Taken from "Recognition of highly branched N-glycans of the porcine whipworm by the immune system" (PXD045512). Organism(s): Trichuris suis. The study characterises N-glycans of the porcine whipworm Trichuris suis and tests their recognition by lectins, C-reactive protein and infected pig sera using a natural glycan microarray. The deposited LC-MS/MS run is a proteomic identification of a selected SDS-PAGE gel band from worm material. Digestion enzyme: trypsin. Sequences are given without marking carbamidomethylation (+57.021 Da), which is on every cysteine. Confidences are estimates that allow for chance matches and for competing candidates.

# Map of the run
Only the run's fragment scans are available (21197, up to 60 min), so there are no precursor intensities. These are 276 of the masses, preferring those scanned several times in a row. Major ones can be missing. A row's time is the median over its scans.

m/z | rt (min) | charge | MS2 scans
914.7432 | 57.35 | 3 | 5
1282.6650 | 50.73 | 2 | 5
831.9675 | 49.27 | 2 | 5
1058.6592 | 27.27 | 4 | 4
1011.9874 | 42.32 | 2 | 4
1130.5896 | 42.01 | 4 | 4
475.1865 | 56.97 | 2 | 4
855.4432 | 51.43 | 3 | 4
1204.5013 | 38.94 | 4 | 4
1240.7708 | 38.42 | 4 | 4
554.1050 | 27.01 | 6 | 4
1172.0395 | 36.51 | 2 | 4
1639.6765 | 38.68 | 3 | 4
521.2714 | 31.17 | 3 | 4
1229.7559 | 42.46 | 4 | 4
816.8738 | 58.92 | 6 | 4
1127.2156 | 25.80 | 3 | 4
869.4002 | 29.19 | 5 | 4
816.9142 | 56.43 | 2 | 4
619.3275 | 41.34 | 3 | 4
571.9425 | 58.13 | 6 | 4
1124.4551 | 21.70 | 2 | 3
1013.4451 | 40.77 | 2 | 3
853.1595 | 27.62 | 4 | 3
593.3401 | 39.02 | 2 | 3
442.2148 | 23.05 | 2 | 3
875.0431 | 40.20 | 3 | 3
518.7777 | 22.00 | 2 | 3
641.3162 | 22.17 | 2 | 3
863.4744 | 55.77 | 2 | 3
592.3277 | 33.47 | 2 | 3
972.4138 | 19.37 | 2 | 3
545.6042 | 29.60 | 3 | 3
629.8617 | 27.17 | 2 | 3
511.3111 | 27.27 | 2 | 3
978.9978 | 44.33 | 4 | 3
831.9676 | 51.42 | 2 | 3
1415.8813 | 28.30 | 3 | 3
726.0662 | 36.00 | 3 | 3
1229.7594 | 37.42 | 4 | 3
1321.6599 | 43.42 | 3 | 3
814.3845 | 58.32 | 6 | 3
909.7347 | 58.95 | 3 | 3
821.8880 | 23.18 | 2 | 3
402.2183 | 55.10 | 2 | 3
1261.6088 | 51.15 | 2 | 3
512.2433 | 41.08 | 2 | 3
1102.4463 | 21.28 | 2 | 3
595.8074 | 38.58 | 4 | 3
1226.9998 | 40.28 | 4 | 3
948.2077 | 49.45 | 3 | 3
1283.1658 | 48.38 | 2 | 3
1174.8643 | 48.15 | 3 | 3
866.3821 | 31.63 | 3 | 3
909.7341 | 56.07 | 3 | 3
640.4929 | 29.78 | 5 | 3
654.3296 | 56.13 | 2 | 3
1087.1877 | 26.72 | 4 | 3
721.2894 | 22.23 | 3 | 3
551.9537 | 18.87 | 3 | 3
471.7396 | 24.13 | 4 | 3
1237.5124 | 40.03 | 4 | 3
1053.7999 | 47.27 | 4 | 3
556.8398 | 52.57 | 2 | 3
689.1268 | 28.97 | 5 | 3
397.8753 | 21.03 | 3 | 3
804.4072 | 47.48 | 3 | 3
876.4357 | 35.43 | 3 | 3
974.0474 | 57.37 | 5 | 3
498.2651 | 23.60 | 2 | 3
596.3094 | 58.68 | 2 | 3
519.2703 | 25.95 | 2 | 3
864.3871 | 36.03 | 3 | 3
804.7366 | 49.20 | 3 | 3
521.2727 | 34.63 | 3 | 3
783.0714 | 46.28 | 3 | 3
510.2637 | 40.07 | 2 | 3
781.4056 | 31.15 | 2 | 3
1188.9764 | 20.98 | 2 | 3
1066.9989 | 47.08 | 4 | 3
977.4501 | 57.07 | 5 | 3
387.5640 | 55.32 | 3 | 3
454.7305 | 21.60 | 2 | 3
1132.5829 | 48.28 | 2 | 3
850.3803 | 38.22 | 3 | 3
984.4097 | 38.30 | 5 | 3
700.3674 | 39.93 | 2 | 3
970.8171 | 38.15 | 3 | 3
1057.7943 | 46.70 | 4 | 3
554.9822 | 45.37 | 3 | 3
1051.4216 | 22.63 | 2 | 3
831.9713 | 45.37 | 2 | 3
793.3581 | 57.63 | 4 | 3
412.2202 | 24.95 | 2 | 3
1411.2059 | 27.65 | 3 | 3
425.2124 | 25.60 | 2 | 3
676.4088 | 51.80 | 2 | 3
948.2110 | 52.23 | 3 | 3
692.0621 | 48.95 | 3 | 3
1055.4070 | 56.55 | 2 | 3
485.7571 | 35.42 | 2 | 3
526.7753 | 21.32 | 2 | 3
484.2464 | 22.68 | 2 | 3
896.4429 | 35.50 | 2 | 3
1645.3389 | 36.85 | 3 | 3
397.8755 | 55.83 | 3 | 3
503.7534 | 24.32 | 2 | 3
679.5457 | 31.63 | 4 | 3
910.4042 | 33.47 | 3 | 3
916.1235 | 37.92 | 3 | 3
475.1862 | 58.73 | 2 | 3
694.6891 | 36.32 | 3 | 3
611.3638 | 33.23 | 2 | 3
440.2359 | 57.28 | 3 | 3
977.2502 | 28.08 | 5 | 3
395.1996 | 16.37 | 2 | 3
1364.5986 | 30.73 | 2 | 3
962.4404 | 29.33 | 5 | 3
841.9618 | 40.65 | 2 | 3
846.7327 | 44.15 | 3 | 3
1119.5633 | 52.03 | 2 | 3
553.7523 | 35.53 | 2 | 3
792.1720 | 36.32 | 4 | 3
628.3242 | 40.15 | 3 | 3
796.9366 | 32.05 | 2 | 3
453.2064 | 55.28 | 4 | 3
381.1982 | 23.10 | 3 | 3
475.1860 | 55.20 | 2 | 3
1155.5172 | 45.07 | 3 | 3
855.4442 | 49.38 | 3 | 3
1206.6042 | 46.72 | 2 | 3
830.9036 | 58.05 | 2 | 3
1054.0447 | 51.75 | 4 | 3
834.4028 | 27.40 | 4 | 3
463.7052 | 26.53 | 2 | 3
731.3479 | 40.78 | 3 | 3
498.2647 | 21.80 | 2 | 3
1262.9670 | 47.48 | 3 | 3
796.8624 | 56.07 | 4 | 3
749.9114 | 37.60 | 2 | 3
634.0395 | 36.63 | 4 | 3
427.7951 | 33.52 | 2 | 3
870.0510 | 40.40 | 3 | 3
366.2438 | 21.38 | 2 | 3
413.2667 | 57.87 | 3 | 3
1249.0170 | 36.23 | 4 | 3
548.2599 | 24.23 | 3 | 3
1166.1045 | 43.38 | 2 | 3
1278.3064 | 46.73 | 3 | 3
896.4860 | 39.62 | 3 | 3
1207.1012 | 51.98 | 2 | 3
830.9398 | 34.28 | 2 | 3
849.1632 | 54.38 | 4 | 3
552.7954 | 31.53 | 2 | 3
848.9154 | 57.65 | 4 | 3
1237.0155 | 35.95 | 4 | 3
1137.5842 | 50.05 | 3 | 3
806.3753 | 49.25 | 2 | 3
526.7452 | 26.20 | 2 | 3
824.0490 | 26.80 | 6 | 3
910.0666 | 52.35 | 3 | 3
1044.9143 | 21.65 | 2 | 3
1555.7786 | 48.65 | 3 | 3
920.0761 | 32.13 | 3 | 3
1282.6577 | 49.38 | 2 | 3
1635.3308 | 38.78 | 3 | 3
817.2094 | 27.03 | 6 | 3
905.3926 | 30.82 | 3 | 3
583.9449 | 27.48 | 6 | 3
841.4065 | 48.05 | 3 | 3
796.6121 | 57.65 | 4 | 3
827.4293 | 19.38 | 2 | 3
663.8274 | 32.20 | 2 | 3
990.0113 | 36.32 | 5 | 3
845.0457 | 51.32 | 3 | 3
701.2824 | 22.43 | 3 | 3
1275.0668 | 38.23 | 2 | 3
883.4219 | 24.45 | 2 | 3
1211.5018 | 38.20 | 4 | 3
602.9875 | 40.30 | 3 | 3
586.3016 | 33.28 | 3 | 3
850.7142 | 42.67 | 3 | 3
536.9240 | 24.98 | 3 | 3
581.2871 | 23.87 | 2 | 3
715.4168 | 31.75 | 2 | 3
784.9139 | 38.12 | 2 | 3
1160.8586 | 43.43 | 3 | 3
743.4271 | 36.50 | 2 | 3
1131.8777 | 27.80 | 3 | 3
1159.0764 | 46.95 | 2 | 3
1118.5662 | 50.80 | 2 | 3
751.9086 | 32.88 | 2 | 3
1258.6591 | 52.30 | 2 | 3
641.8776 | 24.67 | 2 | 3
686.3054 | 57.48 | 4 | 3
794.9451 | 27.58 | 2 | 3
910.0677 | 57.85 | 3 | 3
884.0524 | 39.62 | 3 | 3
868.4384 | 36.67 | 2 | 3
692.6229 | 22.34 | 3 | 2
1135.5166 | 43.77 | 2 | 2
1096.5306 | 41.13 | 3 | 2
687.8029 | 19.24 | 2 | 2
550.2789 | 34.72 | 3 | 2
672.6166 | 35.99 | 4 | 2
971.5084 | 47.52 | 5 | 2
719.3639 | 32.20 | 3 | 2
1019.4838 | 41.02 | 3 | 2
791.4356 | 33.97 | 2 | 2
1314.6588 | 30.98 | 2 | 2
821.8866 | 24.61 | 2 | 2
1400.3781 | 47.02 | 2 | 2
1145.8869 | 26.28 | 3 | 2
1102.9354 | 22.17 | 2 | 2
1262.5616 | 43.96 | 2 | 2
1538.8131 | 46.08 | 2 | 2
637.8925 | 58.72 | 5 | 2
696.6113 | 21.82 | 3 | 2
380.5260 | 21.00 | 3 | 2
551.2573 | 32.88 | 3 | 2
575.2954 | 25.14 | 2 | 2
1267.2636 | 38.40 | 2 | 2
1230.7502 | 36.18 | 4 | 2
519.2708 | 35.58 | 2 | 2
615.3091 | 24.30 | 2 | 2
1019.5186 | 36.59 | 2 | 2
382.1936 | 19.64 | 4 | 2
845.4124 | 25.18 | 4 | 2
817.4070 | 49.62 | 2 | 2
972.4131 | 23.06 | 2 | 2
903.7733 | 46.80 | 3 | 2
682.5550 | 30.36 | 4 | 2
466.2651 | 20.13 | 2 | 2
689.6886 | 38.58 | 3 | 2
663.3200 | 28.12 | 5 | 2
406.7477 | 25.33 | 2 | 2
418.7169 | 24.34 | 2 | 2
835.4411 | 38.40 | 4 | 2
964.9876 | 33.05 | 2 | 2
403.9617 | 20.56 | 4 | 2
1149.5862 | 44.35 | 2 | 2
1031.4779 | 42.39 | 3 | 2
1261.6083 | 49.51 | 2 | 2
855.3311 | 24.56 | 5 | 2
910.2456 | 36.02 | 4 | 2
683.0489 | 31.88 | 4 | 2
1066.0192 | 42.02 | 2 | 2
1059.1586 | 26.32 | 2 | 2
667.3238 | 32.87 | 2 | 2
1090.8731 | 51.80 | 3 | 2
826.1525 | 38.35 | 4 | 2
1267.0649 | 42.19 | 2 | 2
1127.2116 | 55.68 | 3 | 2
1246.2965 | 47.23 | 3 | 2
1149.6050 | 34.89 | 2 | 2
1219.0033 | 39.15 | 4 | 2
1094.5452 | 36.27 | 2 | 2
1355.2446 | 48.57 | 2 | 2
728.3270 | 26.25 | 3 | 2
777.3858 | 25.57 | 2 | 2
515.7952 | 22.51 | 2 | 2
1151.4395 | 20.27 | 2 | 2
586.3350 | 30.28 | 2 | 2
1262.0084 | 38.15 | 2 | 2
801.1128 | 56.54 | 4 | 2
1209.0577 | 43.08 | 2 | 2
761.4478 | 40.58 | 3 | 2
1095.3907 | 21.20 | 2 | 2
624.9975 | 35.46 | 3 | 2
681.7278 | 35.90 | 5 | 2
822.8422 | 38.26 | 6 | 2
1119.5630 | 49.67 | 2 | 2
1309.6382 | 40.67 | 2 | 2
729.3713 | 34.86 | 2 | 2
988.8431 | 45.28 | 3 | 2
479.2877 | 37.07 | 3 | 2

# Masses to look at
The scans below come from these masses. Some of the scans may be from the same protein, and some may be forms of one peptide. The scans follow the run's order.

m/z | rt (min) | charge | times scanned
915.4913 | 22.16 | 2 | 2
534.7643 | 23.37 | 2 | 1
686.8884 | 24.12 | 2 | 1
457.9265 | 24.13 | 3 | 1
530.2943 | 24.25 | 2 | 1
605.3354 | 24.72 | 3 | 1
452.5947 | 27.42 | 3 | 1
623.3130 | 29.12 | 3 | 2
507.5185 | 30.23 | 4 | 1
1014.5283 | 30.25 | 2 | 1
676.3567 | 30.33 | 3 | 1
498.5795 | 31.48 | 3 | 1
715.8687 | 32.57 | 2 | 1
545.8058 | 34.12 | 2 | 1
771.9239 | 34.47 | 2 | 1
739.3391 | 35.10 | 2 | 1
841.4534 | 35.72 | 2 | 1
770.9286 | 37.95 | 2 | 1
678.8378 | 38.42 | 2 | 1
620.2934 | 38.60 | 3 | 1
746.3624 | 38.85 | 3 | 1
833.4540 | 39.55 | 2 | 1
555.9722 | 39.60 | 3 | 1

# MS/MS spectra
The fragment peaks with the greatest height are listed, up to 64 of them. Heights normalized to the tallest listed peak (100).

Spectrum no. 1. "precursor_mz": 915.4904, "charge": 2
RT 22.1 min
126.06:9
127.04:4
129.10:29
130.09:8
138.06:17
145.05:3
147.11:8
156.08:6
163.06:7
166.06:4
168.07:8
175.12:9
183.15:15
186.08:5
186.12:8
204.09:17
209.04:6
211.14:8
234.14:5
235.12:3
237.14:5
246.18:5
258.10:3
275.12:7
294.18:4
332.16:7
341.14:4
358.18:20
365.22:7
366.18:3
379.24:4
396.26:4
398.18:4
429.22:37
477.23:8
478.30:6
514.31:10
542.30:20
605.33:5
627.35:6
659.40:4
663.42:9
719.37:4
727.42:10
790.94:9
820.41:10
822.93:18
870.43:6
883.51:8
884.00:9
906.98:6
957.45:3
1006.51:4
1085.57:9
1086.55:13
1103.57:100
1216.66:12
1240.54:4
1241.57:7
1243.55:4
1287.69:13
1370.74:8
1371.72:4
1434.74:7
Annotated peaks:
m/z 1103.57: y10
m/z 429.22: internal-PIM[Oxidation]A
m/z 129.10: y1-H2O
m/z 358.18: internal-PIM[Oxidation]
m/z 542.30: internal-PIM[Oxidation]AL
m/z 822.93: y15(2+)
m/z 183.15: internal-PI-CO
m/z 1086.55: y10-NH3
m/z 1287.69: y12
m/z 1216.66: y11
m/z 820.41: y7
m/z 727.42: b7
m/z 663.42: b7-CH4SO
m/z 790.94: y15-CH4SO(2+)
m/z 211.14: internal-PI
m/z 477.23: y4
m/z 186.12: b2
m/z 147.11: y1
m/z 130.09: y1-NH3
m/z 1370.74: y13-CH4SO
m/z 1434.74: y13
m/z 332.16: internal-IM[Oxidation]A
m/z 627.35: internal-PSVTNK
m/z 906.98: p-NH3(2+)
m/z 234.14: y2
m/z 605.33: y5
m/z 396.26: b4
m/z 1006.51: y9
m/z 719.37: y6
m/z 379.24: b4-NH3
Peptide: GKPIM[Oxidation]ALPSVTNKNESK (almost certain, 99%)
Source protein: Uncharacterized protein (M513_01126, A0A085MKZ7)

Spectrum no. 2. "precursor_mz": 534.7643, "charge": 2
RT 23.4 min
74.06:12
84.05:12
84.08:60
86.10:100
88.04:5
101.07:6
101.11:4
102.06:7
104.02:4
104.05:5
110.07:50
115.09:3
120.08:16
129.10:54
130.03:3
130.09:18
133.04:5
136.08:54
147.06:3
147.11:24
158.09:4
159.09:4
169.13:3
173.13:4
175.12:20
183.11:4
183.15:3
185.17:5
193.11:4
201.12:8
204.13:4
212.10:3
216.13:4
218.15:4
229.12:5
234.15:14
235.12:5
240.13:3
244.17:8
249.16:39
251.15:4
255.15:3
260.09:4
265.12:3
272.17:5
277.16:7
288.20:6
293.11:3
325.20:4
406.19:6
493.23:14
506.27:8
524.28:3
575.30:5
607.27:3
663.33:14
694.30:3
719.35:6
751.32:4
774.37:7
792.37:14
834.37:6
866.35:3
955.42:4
Annotated peaks:
m/z 86.10: Imm-L/I
m/z 84.08: Imm-K-NH3
m/z 136.08: Imm-Y
m/z 129.10: y1-H2O
m/z 249.16: a2
m/z 147.11: y1
m/z 130.09: y1-NH3
m/z 493.23: y5
m/z 663.33: b6
m/z 234.15: y2
m/z 792.37: y8
m/z 84.05: Imm-E-H2O
m/z 201.12: internal-IS
m/z 102.06: Imm-E
m/z 774.37: y8-H2O
m/z 277.16: b2
m/z 406.19: b3
m/z 88.04: Imm-D
m/z 183.11: internal-IS-H2O
m/z 955.42: y9
m/z 260.09: internal-SGD
m/z 101.11: Imm-K
m/z 173.13: internal-IS-CO
m/z 216.13: y2-H2O
m/z 265.12: internal-YE-CO
m/z 293.11: internal-YE
Peptide: LYEGISGDSK (almost certain, 99%)
Source protein: SXP/RAL-2 family protein Ani s 5-like cation-binding domain-containing protein (M513_01742, A0A085MJ35)

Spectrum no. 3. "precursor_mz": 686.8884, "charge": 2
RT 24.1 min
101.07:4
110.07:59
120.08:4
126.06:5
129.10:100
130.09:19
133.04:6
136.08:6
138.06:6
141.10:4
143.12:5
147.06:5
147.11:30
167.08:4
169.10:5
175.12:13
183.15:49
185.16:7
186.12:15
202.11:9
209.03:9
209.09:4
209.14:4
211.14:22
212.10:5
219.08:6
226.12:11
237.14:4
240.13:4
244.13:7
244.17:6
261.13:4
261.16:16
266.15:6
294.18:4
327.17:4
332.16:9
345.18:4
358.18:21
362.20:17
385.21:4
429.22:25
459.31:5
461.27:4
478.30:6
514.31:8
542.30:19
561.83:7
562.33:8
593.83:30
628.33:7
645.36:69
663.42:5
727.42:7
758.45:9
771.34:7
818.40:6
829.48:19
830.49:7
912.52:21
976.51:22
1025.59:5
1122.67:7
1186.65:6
Annotated peaks:
m/z 129.10: y1-H2O
m/z 645.36: y6
m/z 593.83: y11(2+)
m/z 147.11: y1
m/z 429.22: internal-PIM[Oxidation]A
m/z 976.51: y9
m/z 358.18: internal-PIM[Oxidation]
m/z 912.52: y9-CH4SO
m/z 542.30: internal-PIM[Oxidation]AL
m/z 829.48: y8
m/z 130.09: y1-NH3
m/z 362.20: y3
m/z 261.16: y2
m/z 186.12: b2
m/z 758.45: y7
m/z 332.16: internal-IM[Oxidation]A
m/z 562.33: y11-CH4SO(2+) iso1
m/z 561.83: y11-CH4SO(2+)
m/z 727.42: b7
m/z 628.33: y6-NH3
m/z 244.13: y2-NH3
m/z 266.15: b3-NH3
m/z 1186.65: y11
m/z 1025.59: y10-CH4SO
m/z 169.10: b2-NH3
m/z 663.42: b7-CH4SO
m/z 385.21: internal-PSVT
m/z 345.18: y3-NH3
m/z 461.27: y4
Peptide: GKPIM[Oxidation]ALPSVTNK with an M+1 precursor (almost certain, 99%)
Source protein: Uncharacterized protein (M513_01126, A0A085MKZ7)

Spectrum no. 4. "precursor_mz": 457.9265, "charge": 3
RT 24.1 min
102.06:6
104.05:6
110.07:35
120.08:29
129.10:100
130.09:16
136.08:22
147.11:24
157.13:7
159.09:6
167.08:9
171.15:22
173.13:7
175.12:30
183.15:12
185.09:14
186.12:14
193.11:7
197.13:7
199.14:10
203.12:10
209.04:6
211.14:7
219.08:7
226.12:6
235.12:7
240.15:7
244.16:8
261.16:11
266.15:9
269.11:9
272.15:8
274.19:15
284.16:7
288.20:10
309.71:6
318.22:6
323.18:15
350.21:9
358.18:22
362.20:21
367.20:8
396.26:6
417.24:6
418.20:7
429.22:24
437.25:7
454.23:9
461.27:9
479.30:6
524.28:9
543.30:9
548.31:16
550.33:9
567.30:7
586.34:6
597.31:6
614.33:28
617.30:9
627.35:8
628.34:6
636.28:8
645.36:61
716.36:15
Relative to scan 1, the neutral mass is about 458.21 Da lighter. Recurring here: that scan's b2, b4 and y1. Moved by the same mass: scan 1's y6 to 261.16 (y2 here), y7 to 362.20 (y3 here), y9 to 548.31 (y5 here), y10 to 645.36 (y6 here).
Annotated peaks:
m/z 129.10: y1-H2O
m/z 645.36: y6
m/z 614.33: b6
m/z 429.22: internal-PIM[Oxidation]A
m/z 147.11: y1
m/z 358.18: internal-PIM[Oxidation]
m/z 362.20: y3
m/z 548.31: y5
m/z 130.09: y1-NH3
m/z 323.18: y6(2+)
m/z 186.12: b2
m/z 261.16: y2
m/z 550.33: b6-CH4SO
m/z 461.27: y4
m/z 266.15: b3-NH3
m/z 543.30: b5
m/z 272.15: b5(2+)
m/z 627.35: y6-H2O
m/z 284.16: internal-PSV
m/z 597.31: b6-NH3
m/z 104.05: Imm-M
m/z 479.30: b5-CH4SO
m/z 628.34: y6-NH3
m/z 396.26: b4
m/z 586.34: a6
Peptide: GKPIM[Oxidation]ALPSVTNK (almost certain, 99%)
Source protein: Uncharacterized protein (M513_01126, A0A085MKZ7)

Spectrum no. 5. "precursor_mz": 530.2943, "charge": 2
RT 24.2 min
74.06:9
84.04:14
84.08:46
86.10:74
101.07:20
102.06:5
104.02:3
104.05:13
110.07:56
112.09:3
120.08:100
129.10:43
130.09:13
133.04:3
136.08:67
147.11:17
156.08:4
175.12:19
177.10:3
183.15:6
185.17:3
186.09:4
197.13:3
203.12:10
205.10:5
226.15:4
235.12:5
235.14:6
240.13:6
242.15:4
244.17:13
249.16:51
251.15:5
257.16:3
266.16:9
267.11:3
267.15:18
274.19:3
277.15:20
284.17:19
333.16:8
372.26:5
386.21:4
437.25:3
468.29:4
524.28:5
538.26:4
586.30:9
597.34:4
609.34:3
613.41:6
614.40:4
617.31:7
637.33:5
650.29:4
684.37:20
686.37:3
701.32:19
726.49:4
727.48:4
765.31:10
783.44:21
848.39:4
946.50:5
Annotated peaks:
m/z 86.10: Imm-L/I
m/z 136.08: Imm-Y
m/z 110.07: Imm-H
m/z 249.16: a2
m/z 84.08: Imm-K-NH3
m/z 129.10: y1-H2O
m/z 783.44: y7
m/z 684.37: y6
m/z 277.15: b2
m/z 284.17: y2
m/z 267.15: y2-NH3
m/z 147.11: y1
m/z 84.04: Imm-E-H2O
m/z 130.09: y1-NH3
m/z 266.16: y2-H2O
m/z 946.50: y8
m/z 102.06: Imm-E
m/z 251.15: internal-LH
m/z 468.29: y4
m/z 597.34: y5
Peptide: LYVSEALHK (almost certain, 99%)
Source protein: Serpin domain-containing protein (M513_05734, A0A085M8C4)

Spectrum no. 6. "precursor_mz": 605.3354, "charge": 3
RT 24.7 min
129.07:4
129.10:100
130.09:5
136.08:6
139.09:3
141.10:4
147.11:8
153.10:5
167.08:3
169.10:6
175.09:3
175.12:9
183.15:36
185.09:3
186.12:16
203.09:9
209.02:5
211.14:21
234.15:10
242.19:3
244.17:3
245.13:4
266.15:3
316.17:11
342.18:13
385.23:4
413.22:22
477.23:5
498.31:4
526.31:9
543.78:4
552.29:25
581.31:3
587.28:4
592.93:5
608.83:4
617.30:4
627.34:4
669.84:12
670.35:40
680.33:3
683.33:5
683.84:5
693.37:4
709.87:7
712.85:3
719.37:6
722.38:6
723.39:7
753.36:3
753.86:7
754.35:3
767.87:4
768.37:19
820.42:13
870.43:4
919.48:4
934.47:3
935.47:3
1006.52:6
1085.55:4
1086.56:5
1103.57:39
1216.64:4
Against scan 1, the neutral mass is about 15.98 Da lighter. Shared peaks include scan 1's y1, y2, y4, y6, y7, y9, y10 and y11.
Annotated peaks:
m/z 129.10: y1-H2O
m/z 1103.57: y10
m/z 552.29: y10(2+)
m/z 413.22: internal-PIMA
m/z 186.12: b2
m/z 820.42: y7
m/z 342.18: internal-PIM
m/z 316.17: internal-IMA
m/z 234.15: y2
m/z 526.31: internal-PIMAL
m/z 147.11: y1
m/z 709.87: y13(2+)
m/z 1006.52: y9
m/z 169.10: b2-NH3
m/z 719.37: y6
m/z 1086.56: y10-H2O iso1
m/z 130.09: y1-NH3
m/z 477.23: y4
m/z 1085.55: y10-H2O
m/z 919.48: y8
m/z 608.83: y11(2+)
m/z 1216.64: y11
m/z 627.34: internal-PSVTNK
m/z 543.78: y10-NH3(2+)
m/z 266.15: b3-NH3
m/z 581.31: b6-NH3
Peptide: GKPIMALPSVTNKNESK (almost certain, 99%)
Source protein: Uncharacterized protein (M513_01126, A0A085MKZ7)

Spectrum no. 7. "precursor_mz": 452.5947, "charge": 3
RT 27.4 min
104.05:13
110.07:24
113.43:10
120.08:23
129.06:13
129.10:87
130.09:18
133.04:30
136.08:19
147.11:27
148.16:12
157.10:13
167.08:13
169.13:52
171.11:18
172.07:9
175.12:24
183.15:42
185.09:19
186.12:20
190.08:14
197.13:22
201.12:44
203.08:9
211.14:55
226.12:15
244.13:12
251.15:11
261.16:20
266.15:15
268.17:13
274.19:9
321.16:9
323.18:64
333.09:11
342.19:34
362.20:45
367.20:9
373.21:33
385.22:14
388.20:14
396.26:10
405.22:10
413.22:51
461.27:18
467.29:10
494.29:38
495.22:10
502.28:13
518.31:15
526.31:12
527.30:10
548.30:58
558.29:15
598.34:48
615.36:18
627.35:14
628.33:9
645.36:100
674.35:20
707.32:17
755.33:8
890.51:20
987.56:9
Compared with scan 4, this peptide measures about 16.00 Da lighter. Recurring here: that scan's b4, y1, y2, y3, y4, y5, y6 and y6(2+). Shifted by that mass: scan 4's b5 to 527.30, b6 to 598.34.
Annotated peaks:
m/z 645.36: y6
m/z 129.10: y1-H2O
m/z 323.18: y6(2+)
m/z 548.30: y5
m/z 413.22: internal-PIMA
m/z 598.34: b6
m/z 362.20: y3
m/z 342.19: internal-PIM
m/z 147.11: y1
m/z 261.16: y2
m/z 186.12: b2
m/z 461.27: y4
m/z 130.09: y1-NH3
m/z 266.15: b3-NH3
m/z 627.35: y6-H2O
m/z 104.05: Imm-M
m/z 244.13: y2-NH3
m/z 526.31: internal-PIMAL
m/z 527.30: b5
m/z 396.26: b4
m/z 628.33: y6-NH3
Peptide: GKPIMALPSVTNK (almost certain, 99%)
Source protein: Uncharacterized protein (M513_01126, A0A085MKZ7)

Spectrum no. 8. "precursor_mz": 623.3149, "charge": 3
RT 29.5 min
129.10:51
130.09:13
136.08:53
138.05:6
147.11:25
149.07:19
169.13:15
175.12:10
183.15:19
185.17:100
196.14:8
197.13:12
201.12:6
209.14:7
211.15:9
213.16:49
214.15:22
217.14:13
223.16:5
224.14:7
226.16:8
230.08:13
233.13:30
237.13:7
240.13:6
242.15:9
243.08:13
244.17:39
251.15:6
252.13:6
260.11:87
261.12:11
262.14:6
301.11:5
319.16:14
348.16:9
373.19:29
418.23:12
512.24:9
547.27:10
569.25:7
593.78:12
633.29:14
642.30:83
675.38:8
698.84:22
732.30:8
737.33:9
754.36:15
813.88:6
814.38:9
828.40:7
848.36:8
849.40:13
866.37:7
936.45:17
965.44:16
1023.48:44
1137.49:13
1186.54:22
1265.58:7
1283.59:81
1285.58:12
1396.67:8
Annotated peaks: no ion series assigned
Peptide: unidentified

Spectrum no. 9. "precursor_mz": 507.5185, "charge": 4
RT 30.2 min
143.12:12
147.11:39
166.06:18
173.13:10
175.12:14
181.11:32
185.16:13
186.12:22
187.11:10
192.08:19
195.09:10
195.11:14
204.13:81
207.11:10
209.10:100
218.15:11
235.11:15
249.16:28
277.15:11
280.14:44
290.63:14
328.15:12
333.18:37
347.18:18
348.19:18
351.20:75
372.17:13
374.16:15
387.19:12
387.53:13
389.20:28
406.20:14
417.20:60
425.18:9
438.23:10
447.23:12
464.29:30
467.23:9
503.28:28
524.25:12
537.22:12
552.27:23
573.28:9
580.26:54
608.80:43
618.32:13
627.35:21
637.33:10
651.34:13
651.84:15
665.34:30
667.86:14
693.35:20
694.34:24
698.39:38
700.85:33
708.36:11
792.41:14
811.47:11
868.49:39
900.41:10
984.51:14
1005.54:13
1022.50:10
Annotated peaks:
m/z 209.10: b2
m/z 204.13: y2
m/z 351.20: y3
m/z 417.20: b4
m/z 580.26: b5
m/z 280.14: b3
m/z 608.80: b11(2+)
m/z 868.49: y8
m/z 147.11: y1
m/z 698.39: y6
m/z 700.85: b13(2+)
m/z 181.11: a2
m/z 464.29: y4
m/z 665.34: b12(2+)
m/z 249.16: internal-YI-CO
m/z 389.20: a4
m/z 503.28: y9(2+)
m/z 552.27: a5
m/z 186.12: y2-H2O
m/z 627.35: y5
m/z 693.35: b6
m/z 347.18: b6(2+)
m/z 348.19: internal-IAY
m/z 235.11: internal-AY
m/z 406.20: b11(3+)
m/z 290.63: b5(2+)
m/z 667.86: y12(2+)
m/z 792.41: b7
m/z 1005.54: y9
m/z 618.32: y11(2+)
m/z 372.17: internal-AHY
m/z 387.53: b10(3+) iso1
m/z 387.19: b10(3+)
m/z 447.23: b8(2+)
m/z 277.15: internal-YI
m/z 811.47: y7
m/z 438.23: b8-H2O(2+)
m/z 1022.50: b9
m/z 187.11: y2-NH3
m/z 195.09: internal-HG
m/z 207.11: internal-AY-CO
m/z 467.23: internal-VTEH
Peptide: AHAHYIVTEHGIAYLFGK (almost certain, 99%)
Source protein: Uncharacterized protein (M513_01126, A0A085MKZ7)

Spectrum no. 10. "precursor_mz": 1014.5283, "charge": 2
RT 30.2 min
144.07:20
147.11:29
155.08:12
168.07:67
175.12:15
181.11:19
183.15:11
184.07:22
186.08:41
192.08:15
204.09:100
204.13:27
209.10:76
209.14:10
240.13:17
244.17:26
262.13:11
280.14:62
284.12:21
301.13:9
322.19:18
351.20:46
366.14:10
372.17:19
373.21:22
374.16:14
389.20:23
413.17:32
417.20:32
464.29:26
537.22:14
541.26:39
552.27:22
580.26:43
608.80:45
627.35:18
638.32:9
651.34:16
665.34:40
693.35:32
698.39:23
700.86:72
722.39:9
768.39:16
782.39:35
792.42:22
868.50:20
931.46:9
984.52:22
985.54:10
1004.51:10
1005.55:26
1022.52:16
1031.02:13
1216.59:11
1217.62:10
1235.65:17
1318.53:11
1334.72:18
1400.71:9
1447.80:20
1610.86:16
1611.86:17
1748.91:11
Annotated peaks:
m/z 209.10: b2
m/z 700.86: b13(2+)
m/z 280.14: b3
m/z 351.20: y3
m/z 608.80: b11(2+)
m/z 580.26: b5
m/z 665.34: b12(2+)
m/z 782.39: b14(2+)
m/z 693.35: b6
m/z 417.20: b4
m/z 147.11: y1
m/z 204.13: y2
m/z 464.29: y4
m/z 1005.55: y9
m/z 389.20: a4
m/z 698.39: y6
m/z 552.27: a5
m/z 792.42: b7
m/z 1447.80: y13
m/z 868.50: y8
m/z 181.11: a2
m/z 372.17: internal-AHY
m/z 1334.72: y12
m/z 627.35: y5
m/z 1611.86: y14 iso1
m/z 1235.65: y11
m/z 1610.86: y14
m/z 1022.52: b9
m/z 1216.59: b11
m/z 262.13: b3-H2O
m/z 1004.51: b9-H2O
m/z 301.13: internal-HY
m/z 1400.71: b13
Peptide: AHAHYIVTEHGIAYLFGK with an M+1 precursor (almost certain, 99%)
Source protein: Uncharacterized protein (M513_01126, A0A085MKZ7)

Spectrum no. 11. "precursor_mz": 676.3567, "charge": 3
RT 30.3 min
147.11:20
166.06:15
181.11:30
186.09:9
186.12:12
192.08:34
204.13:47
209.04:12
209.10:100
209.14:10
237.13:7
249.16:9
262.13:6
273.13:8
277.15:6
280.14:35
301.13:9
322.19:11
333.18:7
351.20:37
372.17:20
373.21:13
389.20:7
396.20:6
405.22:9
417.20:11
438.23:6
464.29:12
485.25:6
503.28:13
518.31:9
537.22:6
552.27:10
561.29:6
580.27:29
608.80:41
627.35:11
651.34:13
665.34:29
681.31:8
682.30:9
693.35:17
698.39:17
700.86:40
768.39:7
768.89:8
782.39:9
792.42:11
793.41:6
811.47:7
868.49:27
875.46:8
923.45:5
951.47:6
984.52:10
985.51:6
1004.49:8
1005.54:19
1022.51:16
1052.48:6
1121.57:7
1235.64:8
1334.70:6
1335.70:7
Same neutral mass as scan 9, at another charge and at about the same time. Shared peaks include scan 9's y3, y4, y5, y6, y7, y8, y9 and y9(2+).
Annotated peaks:
m/z 209.10: b2
m/z 204.13: y2
m/z 608.80: b11(2+)
m/z 700.86: b13(2+)
m/z 351.20: y3
m/z 280.14: b3
m/z 181.11: a2
m/z 580.27: b5
m/z 665.34: b12(2+)
m/z 868.49: y8
m/z 147.11: y1
m/z 372.17: internal-AHY
m/z 1005.54: y9
m/z 698.39: y6
m/z 693.35: b6
m/z 1022.51: b9
m/z 503.28: y9(2+)
m/z 464.29: y4
m/z 186.12: y2-H2O
m/z 627.35: y5
m/z 792.42: b7
m/z 417.20: b4
m/z 552.27: a5
m/z 782.39: b14(2+)
m/z 249.16: internal-YI-CO
m/z 301.13: internal-HY
m/z 1235.64: y11
m/z 1004.49: b9-H2O
m/z 875.46: b8-H2O
m/z 273.13: internal-HY-CO
m/z 389.20: a4
m/z 1335.70: y12 iso1
m/z 811.47: y7
m/z 277.15: internal-YI
m/z 262.13: b3-H2O
m/z 1334.70: y12
m/z 485.25: internal-AHYI
m/z 438.23: b8-H2O(2+)
Peptide: AHAHYIVTEHGIAYLFGK (almost certain, 99%)
Source protein: Uncharacterized protein (M513_01126, A0A085MKZ7)

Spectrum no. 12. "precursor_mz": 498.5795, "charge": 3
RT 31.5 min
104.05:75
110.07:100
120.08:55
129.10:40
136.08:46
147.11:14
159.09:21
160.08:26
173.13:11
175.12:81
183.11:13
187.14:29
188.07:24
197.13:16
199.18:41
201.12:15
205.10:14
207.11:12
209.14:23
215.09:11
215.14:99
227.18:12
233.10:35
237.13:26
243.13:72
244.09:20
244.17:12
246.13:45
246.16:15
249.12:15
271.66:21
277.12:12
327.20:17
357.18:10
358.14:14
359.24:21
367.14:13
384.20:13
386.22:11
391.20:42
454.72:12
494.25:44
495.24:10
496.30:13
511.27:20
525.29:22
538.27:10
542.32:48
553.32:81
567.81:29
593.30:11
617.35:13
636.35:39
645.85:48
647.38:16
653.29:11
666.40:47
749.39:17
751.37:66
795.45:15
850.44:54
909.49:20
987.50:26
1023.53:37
Annotated peaks:
m/z 110.07: Imm-H
m/z 175.12: y1
m/z 104.05: Imm-M
m/z 751.37: y6
m/z 120.08: Imm-F
m/z 850.44: y7
m/z 136.08: Imm-Y
m/z 494.25: y8(2+)
m/z 636.35: y5
m/z 233.10: a2
m/z 987.50: y8
m/z 359.24: y3
m/z 384.20: internal-FVH
Peptide: MEFVHVDYNAIR (highly likely, 95%)
Source protein: CUB domain protein (M513_10406, A0A085LUP9)

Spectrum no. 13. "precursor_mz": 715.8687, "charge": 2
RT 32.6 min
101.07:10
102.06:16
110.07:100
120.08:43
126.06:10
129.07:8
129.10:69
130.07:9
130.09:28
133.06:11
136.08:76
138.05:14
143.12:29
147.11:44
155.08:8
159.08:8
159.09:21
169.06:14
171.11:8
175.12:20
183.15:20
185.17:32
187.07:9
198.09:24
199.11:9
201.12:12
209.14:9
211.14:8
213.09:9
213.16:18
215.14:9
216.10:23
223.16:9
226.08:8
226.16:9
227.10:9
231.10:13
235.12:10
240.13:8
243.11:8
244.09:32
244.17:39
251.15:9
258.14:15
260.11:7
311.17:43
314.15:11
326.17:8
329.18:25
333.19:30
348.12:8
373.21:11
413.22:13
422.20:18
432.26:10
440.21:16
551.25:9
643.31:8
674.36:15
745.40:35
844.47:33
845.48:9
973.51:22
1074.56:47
Annotated peaks:
m/z 129.10: y1-H2O
m/z 1074.56: y9
m/z 147.11: y1
m/z 745.40: y6
m/z 844.47: y7
m/z 244.09: b3
m/z 333.19: y2
m/z 130.09: y1-NH3
m/z 329.18: internal-GGIT
m/z 216.10: a3
m/z 973.51: y8
m/z 159.09: Imm-W
m/z 440.21: b5-H2O
m/z 102.06: a1
m/z 674.36: y5
m/z 169.06: b2-H2O
m/z 413.22: internal-VANQ
m/z 314.15: internal-ANQ
m/z 432.26: y3
m/z 101.07: Imm-Q
m/z 187.07: b2
m/z 226.08: b3-H2O
m/z 159.08: a2
Peptide: EGGITEVANQVWK (almost certain, 99%)
Source protein: SXP/RAL-2 family protein Ani s 5-like cation-binding domain-containing protein (M513_01742, A0A085MJ35)

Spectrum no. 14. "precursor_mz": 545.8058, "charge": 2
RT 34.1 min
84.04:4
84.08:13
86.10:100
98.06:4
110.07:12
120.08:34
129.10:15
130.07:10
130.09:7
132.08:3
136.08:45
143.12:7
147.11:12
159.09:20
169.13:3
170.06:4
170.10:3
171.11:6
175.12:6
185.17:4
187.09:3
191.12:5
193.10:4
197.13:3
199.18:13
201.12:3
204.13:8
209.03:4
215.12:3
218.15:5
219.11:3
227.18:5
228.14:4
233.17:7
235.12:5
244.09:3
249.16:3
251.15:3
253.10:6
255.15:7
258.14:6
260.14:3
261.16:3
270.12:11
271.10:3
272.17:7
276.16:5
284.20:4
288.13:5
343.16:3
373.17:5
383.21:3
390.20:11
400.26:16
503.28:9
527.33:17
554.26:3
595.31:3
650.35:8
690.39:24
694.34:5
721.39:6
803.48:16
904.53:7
Annotated peaks:
m/z 86.10: Imm-L/I
m/z 136.08: Imm-Y
m/z 690.39: y6
m/z 159.09: Imm-W
m/z 527.33: y5
m/z 803.48: y7
m/z 270.12: b2-H2O
m/z 272.17: y2
m/z 904.53: y8
m/z 255.15: y2-NH3
m/z 175.12: y1
m/z 288.13: b2
m/z 383.21: b3-H2O
m/z 197.13: internal-VP
m/z 260.14: a2
m/z 169.13: internal-VP-CO
Peptide: WTIYGVVPR (almost certain, 99%)
Source protein: CUB domain protein (M513_10406, A0A085LUP9)

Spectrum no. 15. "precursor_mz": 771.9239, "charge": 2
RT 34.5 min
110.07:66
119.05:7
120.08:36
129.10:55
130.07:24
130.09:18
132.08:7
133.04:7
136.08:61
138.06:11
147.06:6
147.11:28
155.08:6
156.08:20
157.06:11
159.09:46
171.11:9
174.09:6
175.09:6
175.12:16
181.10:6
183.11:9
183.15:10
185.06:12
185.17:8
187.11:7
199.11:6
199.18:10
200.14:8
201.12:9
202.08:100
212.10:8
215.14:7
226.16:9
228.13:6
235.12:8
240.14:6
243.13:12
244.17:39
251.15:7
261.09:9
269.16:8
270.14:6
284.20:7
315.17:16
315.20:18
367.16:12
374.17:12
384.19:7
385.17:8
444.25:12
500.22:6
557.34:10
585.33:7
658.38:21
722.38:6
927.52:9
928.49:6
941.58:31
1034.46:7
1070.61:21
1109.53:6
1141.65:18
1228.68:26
Annotated peaks:
m/z 202.08: b2
m/z 129.10: y1-H2O
m/z 244.17: y2
m/z 941.58: y9
m/z 147.11: y1
m/z 1228.68: y12
m/z 1070.61: y10
m/z 658.38: y6
m/z 130.09: y1-NH3
m/z 315.20: y3
m/z 1141.65: y11
m/z 315.17: b3
m/z 444.25: y4
m/z 185.06: b2-NH3
m/z 557.34: y5
m/z 226.16: y2-H2O
m/z 385.17: b4-NH3
m/z 284.20: internal-GLL
m/z 384.19: b4-H2O
m/z 174.09: a2
Peptide: SNLSAEGLLTIEAPK (almost certain, 99%)
Source protein: SHSP domain-containing protein (M513_03780, A0A085MDZ4)

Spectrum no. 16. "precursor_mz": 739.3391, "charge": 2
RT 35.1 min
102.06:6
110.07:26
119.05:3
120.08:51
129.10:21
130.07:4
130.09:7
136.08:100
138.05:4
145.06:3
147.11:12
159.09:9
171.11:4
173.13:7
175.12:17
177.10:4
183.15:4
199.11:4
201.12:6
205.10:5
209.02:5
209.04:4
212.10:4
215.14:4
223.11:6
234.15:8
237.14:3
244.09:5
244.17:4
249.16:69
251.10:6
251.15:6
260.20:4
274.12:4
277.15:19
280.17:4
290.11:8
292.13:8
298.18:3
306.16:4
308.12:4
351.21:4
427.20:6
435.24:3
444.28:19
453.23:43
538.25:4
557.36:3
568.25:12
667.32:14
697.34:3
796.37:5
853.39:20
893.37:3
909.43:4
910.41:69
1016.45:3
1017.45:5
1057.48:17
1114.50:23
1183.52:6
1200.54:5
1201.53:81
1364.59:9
Annotated peaks:
m/z 136.08: Imm-Y
m/z 1201.53: y11
m/z 249.16: a2
m/z 910.41: y8
m/z 120.08: Imm-F
m/z 453.23: y3
m/z 1114.50: y10
m/z 853.39: y7
m/z 277.15: b2
m/z 1057.48: y9
m/z 175.12: y1
m/z 667.32: y5
m/z 568.25: y4
m/z 1364.59: y12
m/z 292.13: internal-SGF
m/z 290.11: internal-YSG-H2O
m/z 427.20: y7(2+)
m/z 1183.52: y11-H2O
m/z 244.09: internal-GGQ[Deamidated]
m/z 796.37: y6
m/z 205.10: internal-GF
m/z 177.10: internal-GF-CO
m/z 306.16: y2
m/z 274.12: internal-SGF-H2O
m/z 308.12: internal-YSG
m/z 893.37: y8-NH3
m/z 145.06: internal-SG
Peptide: IYSGFGGQ[Deamidated]VDFMR (almost certain, 99%)
Source protein: Uncharacterized protein (M513_01126, A0A085MKZ7)

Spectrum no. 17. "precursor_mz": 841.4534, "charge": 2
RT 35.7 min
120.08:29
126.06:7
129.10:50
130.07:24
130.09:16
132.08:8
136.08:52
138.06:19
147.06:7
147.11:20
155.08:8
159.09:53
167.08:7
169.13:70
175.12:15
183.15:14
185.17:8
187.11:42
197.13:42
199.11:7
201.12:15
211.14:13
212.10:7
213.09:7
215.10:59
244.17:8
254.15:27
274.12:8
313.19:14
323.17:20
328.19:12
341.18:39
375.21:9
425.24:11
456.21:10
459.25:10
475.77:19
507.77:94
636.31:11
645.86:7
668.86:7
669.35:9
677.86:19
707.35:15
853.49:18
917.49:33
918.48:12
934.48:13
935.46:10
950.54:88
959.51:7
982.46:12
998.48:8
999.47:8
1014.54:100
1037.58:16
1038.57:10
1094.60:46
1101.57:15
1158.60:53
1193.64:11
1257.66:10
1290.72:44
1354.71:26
Annotated peaks:
m/z 1014.54: y9
m/z 507.77: y9(2+)
m/z 950.54: y9-CH4SO
m/z 215.10: b2
m/z 1158.60: y11
m/z 1094.60: y11-CH4SO
m/z 1290.72: y13-CH4SO
m/z 187.11: a2
m/z 341.18: internal-PVGS
m/z 917.49: y8
m/z 254.15: internal-PVG
m/z 1354.71: y13
m/z 475.77: y9-CH4SO(2+)
m/z 677.86: y13(2+)
m/z 853.49: y8-CH4SO
m/z 175.12: y1
m/z 1101.57: y10
m/z 707.35: y6
m/z 328.19: b3
m/z 636.31: y5
m/z 425.24: b4
m/z 459.25: y8(2+)
m/z 1257.66: y12
m/z 669.35: y13-NH3(2+)
m/z 645.86: y13-CH4SO(2+)
m/z 668.86: y13-H2O(2+)
Peptide: DVLPVGSPPLASLM[Oxidation]NR (almost certain, 99%)
Source protein: GPR1/FUN34/YaaH family protein (M513_03250, A0A085MF15)

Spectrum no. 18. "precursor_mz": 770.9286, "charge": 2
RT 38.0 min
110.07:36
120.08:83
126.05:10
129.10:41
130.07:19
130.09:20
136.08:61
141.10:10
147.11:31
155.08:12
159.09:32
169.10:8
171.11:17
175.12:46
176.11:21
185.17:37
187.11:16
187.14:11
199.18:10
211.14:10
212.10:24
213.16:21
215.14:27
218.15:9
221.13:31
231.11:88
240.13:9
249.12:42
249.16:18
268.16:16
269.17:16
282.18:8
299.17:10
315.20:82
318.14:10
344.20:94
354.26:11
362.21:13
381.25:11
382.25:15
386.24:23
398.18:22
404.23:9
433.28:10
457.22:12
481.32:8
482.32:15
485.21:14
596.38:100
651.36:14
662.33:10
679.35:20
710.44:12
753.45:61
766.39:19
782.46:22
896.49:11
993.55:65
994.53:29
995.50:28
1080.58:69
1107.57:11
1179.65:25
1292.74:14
Annotated peaks:
m/z 596.38: y6
m/z 344.20: b3-H2O
m/z 231.11: b2-H2O
m/z 120.08: Imm-F
m/z 315.20: y3
m/z 1080.58: y10
m/z 993.55: y9
m/z 249.12: b2
m/z 129.10: y1-H2O
m/z 185.17: internal-LV-CO
m/z 159.09: Imm-W
m/z 221.13: a2
m/z 147.11: y1
m/z 215.14: internal-TL
m/z 1179.65: y11
m/z 212.10: internal-PN
m/z 386.24: y4
m/z 782.46: y7
m/z 398.18: internal-PNW
m/z 213.16: internal-LV
m/z 130.09: y1-NH3
m/z 679.35: internal-PNWPLA
m/z 187.11: internal-VS
m/z 1292.74: y12
m/z 485.21: internal-SPNW
m/z 362.21: b3
m/z 896.49: y8
m/z 187.14: internal-TL-CO
m/z 211.14: internal-PL
m/z 141.10: internal-AP-CO
m/z 240.13: internal-APA
m/z 218.15: y2
m/z 169.10: internal-AP
m/z 282.18: internal-PLA
Peptide: FTLVSPNWPLAPAK (almost certain, 99%)
Source protein: CUB domain protein (M513_10406, A0A085LUP9)

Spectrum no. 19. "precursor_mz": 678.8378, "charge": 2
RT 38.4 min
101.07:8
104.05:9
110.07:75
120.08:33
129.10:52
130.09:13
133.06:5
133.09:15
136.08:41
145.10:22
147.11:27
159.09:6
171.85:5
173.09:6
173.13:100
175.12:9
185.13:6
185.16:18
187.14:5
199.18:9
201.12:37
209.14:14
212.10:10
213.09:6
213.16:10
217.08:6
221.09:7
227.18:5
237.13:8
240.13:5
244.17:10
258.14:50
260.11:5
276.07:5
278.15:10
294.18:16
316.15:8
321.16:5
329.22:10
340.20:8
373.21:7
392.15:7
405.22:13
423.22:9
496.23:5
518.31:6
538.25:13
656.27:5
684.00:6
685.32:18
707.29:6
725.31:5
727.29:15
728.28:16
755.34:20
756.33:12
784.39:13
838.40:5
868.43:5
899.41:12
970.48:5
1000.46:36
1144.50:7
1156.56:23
Annotated peaks:
m/z 173.13: a2
m/z 129.10: y1-H2O
m/z 258.14: b3
m/z 201.12: b2
m/z 1000.46: y8
m/z 120.08: Imm-F
m/z 147.11: y1
m/z 1156.56: y10
m/z 685.32: y5
m/z 294.18: y2
m/z 538.25: y4
m/z 130.09: y1-NH3
m/z 784.39: y6
m/z 405.22: y3-H2O
m/z 899.41: y7
m/z 423.22: y3
m/z 316.15: internal-VTD
m/z 392.15: internal-FDE
m/z 217.08: internal-TD
m/z 240.13: b3-H2O
Peptide: SLGVTDVFDEFK (almost certain, 99%)
Source protein: Serpin domain-containing protein (M513_05734, A0A085M8C4)

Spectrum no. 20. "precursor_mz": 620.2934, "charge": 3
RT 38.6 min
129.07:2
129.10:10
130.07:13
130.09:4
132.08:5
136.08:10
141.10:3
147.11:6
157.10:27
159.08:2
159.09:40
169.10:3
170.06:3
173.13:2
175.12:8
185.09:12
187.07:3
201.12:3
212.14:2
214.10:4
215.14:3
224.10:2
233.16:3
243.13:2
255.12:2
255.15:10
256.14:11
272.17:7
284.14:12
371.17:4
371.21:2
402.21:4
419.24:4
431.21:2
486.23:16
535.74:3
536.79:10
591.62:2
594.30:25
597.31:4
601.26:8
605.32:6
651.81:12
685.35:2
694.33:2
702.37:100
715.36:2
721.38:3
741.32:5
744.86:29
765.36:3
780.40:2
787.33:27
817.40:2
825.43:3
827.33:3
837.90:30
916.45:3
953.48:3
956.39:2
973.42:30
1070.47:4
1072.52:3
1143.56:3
Annotated peaks:
m/z 702.37: y5
m/z 159.09: Imm-W
m/z 837.90: y12(2+)
m/z 744.86: y11(2+)
m/z 157.10: a2
m/z 594.30: y9(2+)
m/z 486.23: internal-DDRV
m/z 185.09: b2
m/z 284.14: internal-PW
m/z 651.81: y10(2+)
m/z 256.14: internal-PW-CO
m/z 536.79: y8(2+)
m/z 255.15: y2-NH3
m/z 175.12: y1
m/z 272.17: y2
m/z 605.32: y4
m/z 402.21: y3-NH3
m/z 419.24: y3
m/z 371.17: b3
m/z 431.21: internal-PWF
m/z 817.40: y6
m/z 685.35: y5-NH3
Peptide: SPWWDDRVDPWFPR (almost certain, 99%)
Source protein: SHSP domain-containing protein (M513_03780, A0A085MDZ4)

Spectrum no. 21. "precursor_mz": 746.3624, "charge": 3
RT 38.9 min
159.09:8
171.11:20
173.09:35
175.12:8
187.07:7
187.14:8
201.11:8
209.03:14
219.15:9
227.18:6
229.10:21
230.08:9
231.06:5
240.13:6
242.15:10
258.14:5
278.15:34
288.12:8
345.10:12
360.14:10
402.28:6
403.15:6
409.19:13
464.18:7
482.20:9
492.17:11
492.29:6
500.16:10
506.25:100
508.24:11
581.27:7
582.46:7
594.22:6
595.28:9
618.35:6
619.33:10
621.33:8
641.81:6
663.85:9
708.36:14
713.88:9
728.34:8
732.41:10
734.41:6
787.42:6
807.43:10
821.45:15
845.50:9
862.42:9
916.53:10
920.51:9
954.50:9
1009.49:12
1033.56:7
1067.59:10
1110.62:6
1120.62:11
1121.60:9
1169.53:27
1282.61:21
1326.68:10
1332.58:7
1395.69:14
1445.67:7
Annotated peaks:
m/z 506.25: y4
m/z 173.09: b2
m/z 278.15: y2
m/z 409.19: y3
m/z 345.10: internal-DDN
m/z 492.17: internal-DDNF
m/z 619.33: y5
m/z 360.14: internal-PMM
m/z 732.41: y6
m/z 916.53: y8
m/z 1326.68: y12
m/z 500.16: b5-NH3
m/z 845.50: y7
m/z 663.85: y12(2+)
m/z 288.12: b3
m/z 403.15: b4
m/z 1110.62: y10
Peptide: TADDNFFVSEGHAILIPMMK with an M+1 precursor (more likely than not, 75%); alternatively TADDN[Deamidated]FFVSEGHAILIPMMK (less likely, 25%)
Source protein: Serpin domain-containing protein (M513_05734, A0A085M8C4)

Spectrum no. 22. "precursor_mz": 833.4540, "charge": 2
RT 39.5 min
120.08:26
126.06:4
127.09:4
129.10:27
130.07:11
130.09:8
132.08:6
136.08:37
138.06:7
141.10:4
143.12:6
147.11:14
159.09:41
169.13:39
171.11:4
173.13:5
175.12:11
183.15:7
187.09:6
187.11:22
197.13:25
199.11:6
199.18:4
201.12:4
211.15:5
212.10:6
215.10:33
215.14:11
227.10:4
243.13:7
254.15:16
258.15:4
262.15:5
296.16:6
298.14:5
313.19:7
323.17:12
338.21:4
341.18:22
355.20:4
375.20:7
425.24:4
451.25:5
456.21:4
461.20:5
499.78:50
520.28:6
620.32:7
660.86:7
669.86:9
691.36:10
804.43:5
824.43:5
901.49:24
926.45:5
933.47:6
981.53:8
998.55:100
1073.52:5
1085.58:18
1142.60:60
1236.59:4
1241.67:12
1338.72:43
Against scan 17, the neutral mass is about 16.00 Da lighter. Shared peaks include that scan's b2, b4 and y1. Shifted by that mass, divided by the ion's charge: that scan's y5 to 620.32, y6 to 691.36, y8 to 901.49, y8(2+) to 451.25, y9 to 998.55.
Annotated peaks:
m/z 998.55: y9
m/z 1142.60: y11
m/z 499.78: y9(2+)
m/z 1338.72: y13
m/z 169.13: internal-PV-CO
m/z 215.10: b2
m/z 197.13: internal-PV
m/z 901.49: y8
m/z 341.18: internal-PVGS
m/z 187.11: a2
m/z 1085.58: y10
m/z 254.15: internal-PVG
m/z 1241.67: y12
m/z 175.12: y1
m/z 691.36: y6
m/z 669.86: y13(2+)
m/z 183.15: internal-LP-CO
m/z 620.32: y5
m/z 660.86: y13-H2O(2+)
m/z 451.25: y8(2+)
m/z 211.15: internal-LP
m/z 804.43: y7
m/z 173.13: internal-SL-CO
m/z 425.24: b4
m/z 201.12: internal-SL
Peptide: DVLPVGSPPLASLMNR (almost certain, 99%)
Source protein: GPR1/FUN34/YaaH family protein (M513_03250, A0A085MF15)

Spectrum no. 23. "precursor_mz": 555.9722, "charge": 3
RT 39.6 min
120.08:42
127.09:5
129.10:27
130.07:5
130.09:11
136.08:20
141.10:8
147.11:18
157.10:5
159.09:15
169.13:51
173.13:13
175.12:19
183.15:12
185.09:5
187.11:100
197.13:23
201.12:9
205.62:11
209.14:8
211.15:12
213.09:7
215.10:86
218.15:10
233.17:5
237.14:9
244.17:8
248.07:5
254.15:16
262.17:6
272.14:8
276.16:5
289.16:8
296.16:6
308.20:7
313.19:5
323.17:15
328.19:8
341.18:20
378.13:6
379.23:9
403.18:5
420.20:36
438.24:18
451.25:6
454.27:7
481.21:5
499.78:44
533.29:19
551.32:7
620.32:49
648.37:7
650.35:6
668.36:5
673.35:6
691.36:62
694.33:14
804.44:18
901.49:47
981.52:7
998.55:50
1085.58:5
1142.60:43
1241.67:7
The same neutral mass as scan 22, in a different charge state and at about the same time. Shared peaks include scan 22's y7, y8, y8(2+), y9, y9(2+), y10, y11 and y12.
Annotated peaks:
m/z 187.11: a2
m/z 215.10: b2
m/z 691.36: y6
m/z 169.13: internal-PV-CO
m/z 998.55: y9
m/z 620.32: y5
m/z 901.49: y8
m/z 499.78: y9(2+)
m/z 1142.60: y11
m/z 420.20: y3
m/z 129.10: internal-VG-CO
m/z 197.13: internal-PV
m/z 341.18: internal-PVGS
m/z 175.12: y1
m/z 533.29: y4
m/z 438.24: internal-PVGSP
m/z 804.44: y7
m/z 254.15: internal-PVG
m/z 173.13: internal-SL-CO
m/z 183.15: internal-LP-CO
m/z 211.15: internal-LP
m/z 379.23: internal-PPLA
m/z 201.12: internal-SL
m/z 289.16: y2
m/z 328.19: b3
m/z 272.14: y2-NH3
m/z 1241.67: y12
m/z 308.20: internal-PPL
m/z 981.52: y9-NH3
m/z 451.25: y8(2+)
m/z 650.35: b7-H2O
m/z 673.35: y6-H2O
m/z 403.18: y3-NH3
m/z 157.10: internal-VG
m/z 1085.58: y10
m/z 185.09: internal-SP
m/z 668.36: b7
Peptide: DVLPVGSPPLASLMNR (almost certain, 99%)
Source protein: GPR1/FUN34/YaaH family protein (M513_03250, A0A085MF15)

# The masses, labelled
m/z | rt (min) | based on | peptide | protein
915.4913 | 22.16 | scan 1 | GKPIM[Oxidation]ALPSVTNKNESK | Uncharacterized protein (A0A085MKZ7)
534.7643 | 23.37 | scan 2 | LYEGISGDSK | SXP/RAL-2 family protein Ani s 5-like cation-binding domain-containing protein (A0A085MJ35)
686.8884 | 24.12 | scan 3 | GKPIM[Oxidation]ALPSVTNK with an M+1 precursor | Uncharacterized protein (A0A085MKZ7)
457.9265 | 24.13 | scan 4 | GKPIM[Oxidation]ALPSVTNK | Uncharacterized protein (A0A085MKZ7)
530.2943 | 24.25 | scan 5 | LYVSEALHK | Serpin domain-containing protein (A0A085M8C4)
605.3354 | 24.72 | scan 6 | GKPIMALPSVTNKNESK | Uncharacterized protein (A0A085MKZ7)
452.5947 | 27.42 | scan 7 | GKPIMALPSVTNK | Uncharacterized protein (A0A085MKZ7)
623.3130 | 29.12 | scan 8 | not assigned | -
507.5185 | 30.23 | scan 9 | AHAHYIVTEHGIAYLFGK | Uncharacterized protein (A0A085MKZ7)
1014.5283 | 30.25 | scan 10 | AHAHYIVTEHGIAYLFGK with an M+1 precursor | Uncharacterized protein (A0A085MKZ7)
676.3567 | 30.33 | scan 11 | AHAHYIVTEHGIAYLFGK | Uncharacterized protein (A0A085MKZ7)
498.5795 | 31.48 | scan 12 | MEFVHVDYNAIR | CUB domain protein (A0A085LUP9)
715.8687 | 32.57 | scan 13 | EGGITEVANQVWK | SXP/RAL-2 family protein Ani s 5-like cation-binding domain-containing protein (A0A085MJ35)
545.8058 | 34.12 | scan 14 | WTIYGVVPR | CUB domain protein (A0A085LUP9)
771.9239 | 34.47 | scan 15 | SNLSAEGLLTIEAPK | SHSP domain-containing protein (A0A085MDZ4)
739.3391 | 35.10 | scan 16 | IYSGFGGQ[Deamidated]VDFMR | Uncharacterized protein (A0A085MKZ7)
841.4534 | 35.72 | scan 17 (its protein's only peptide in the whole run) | DVLPVGSPPLASLM[Oxidation]NR | GPR1/FUN34/YaaH family protein (A0A085MF15) (rests on one peptide)
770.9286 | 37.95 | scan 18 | FTLVSPNWPLAPAK | CUB domain protein (A0A085LUP9)
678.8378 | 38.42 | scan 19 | SLGVTDVFDEFK | Serpin domain-containing protein (A0A085M8C4)
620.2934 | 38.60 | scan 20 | SPWWDDRVDPWFPR | SHSP domain-containing protein (A0A085MDZ4)
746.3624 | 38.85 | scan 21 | TADDNFFVSEGHAILIPMMK with an M+1 precursor (uncertain) | Serpin domain-containing protein (A0A085M8C4)
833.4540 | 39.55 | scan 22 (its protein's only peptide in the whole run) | DVLPVGSPPLASLMNR | GPR1/FUN34/YaaH family protein (A0A085MF15) (rests on one peptide)
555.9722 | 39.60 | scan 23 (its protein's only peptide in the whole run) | DVLPVGSPPLASLMNR | GPR1/FUN34/YaaH family protein (A0A085MF15) (rests on one peptide)

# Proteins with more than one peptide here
- Scans 1, 3, 4, 6, 7, 9, 10, 11 and 16: 4 peptides of Uncharacterized protein (M513_01126, A0A085MKZ7). These scans cover residues 362-374, 384-400 and 416-433 of its 469 residues.
- Scans 2 and 13: 2 peptides of SXP/RAL-2 family protein Ani s 5-like cation-binding domain-containing protein (M513_01742, A0A085MJ35). These scans cover residues 106-118 and 145-154 of its 254 residues.
- Scans 5, 19 and 21: 3 peptides of Serpin domain-containing protein (M513_05734, A0A085M8C4). These scans cover residues 177-196, 280-291 and 303-311 of its 372 residues.
- Scans 12, 14 and 18: 3 peptides of CUB domain protein (M513_10406, A0A085LUP9). These scans cover residues 168-181, 202-213 and 532-540 of its 576 residues.
- Scans 15 and 20: 2 peptides of SHSP domain-containing protein (M513_03780, A0A085MDZ4). These scans cover residues 9-22 and 132-146 of its 161 residues.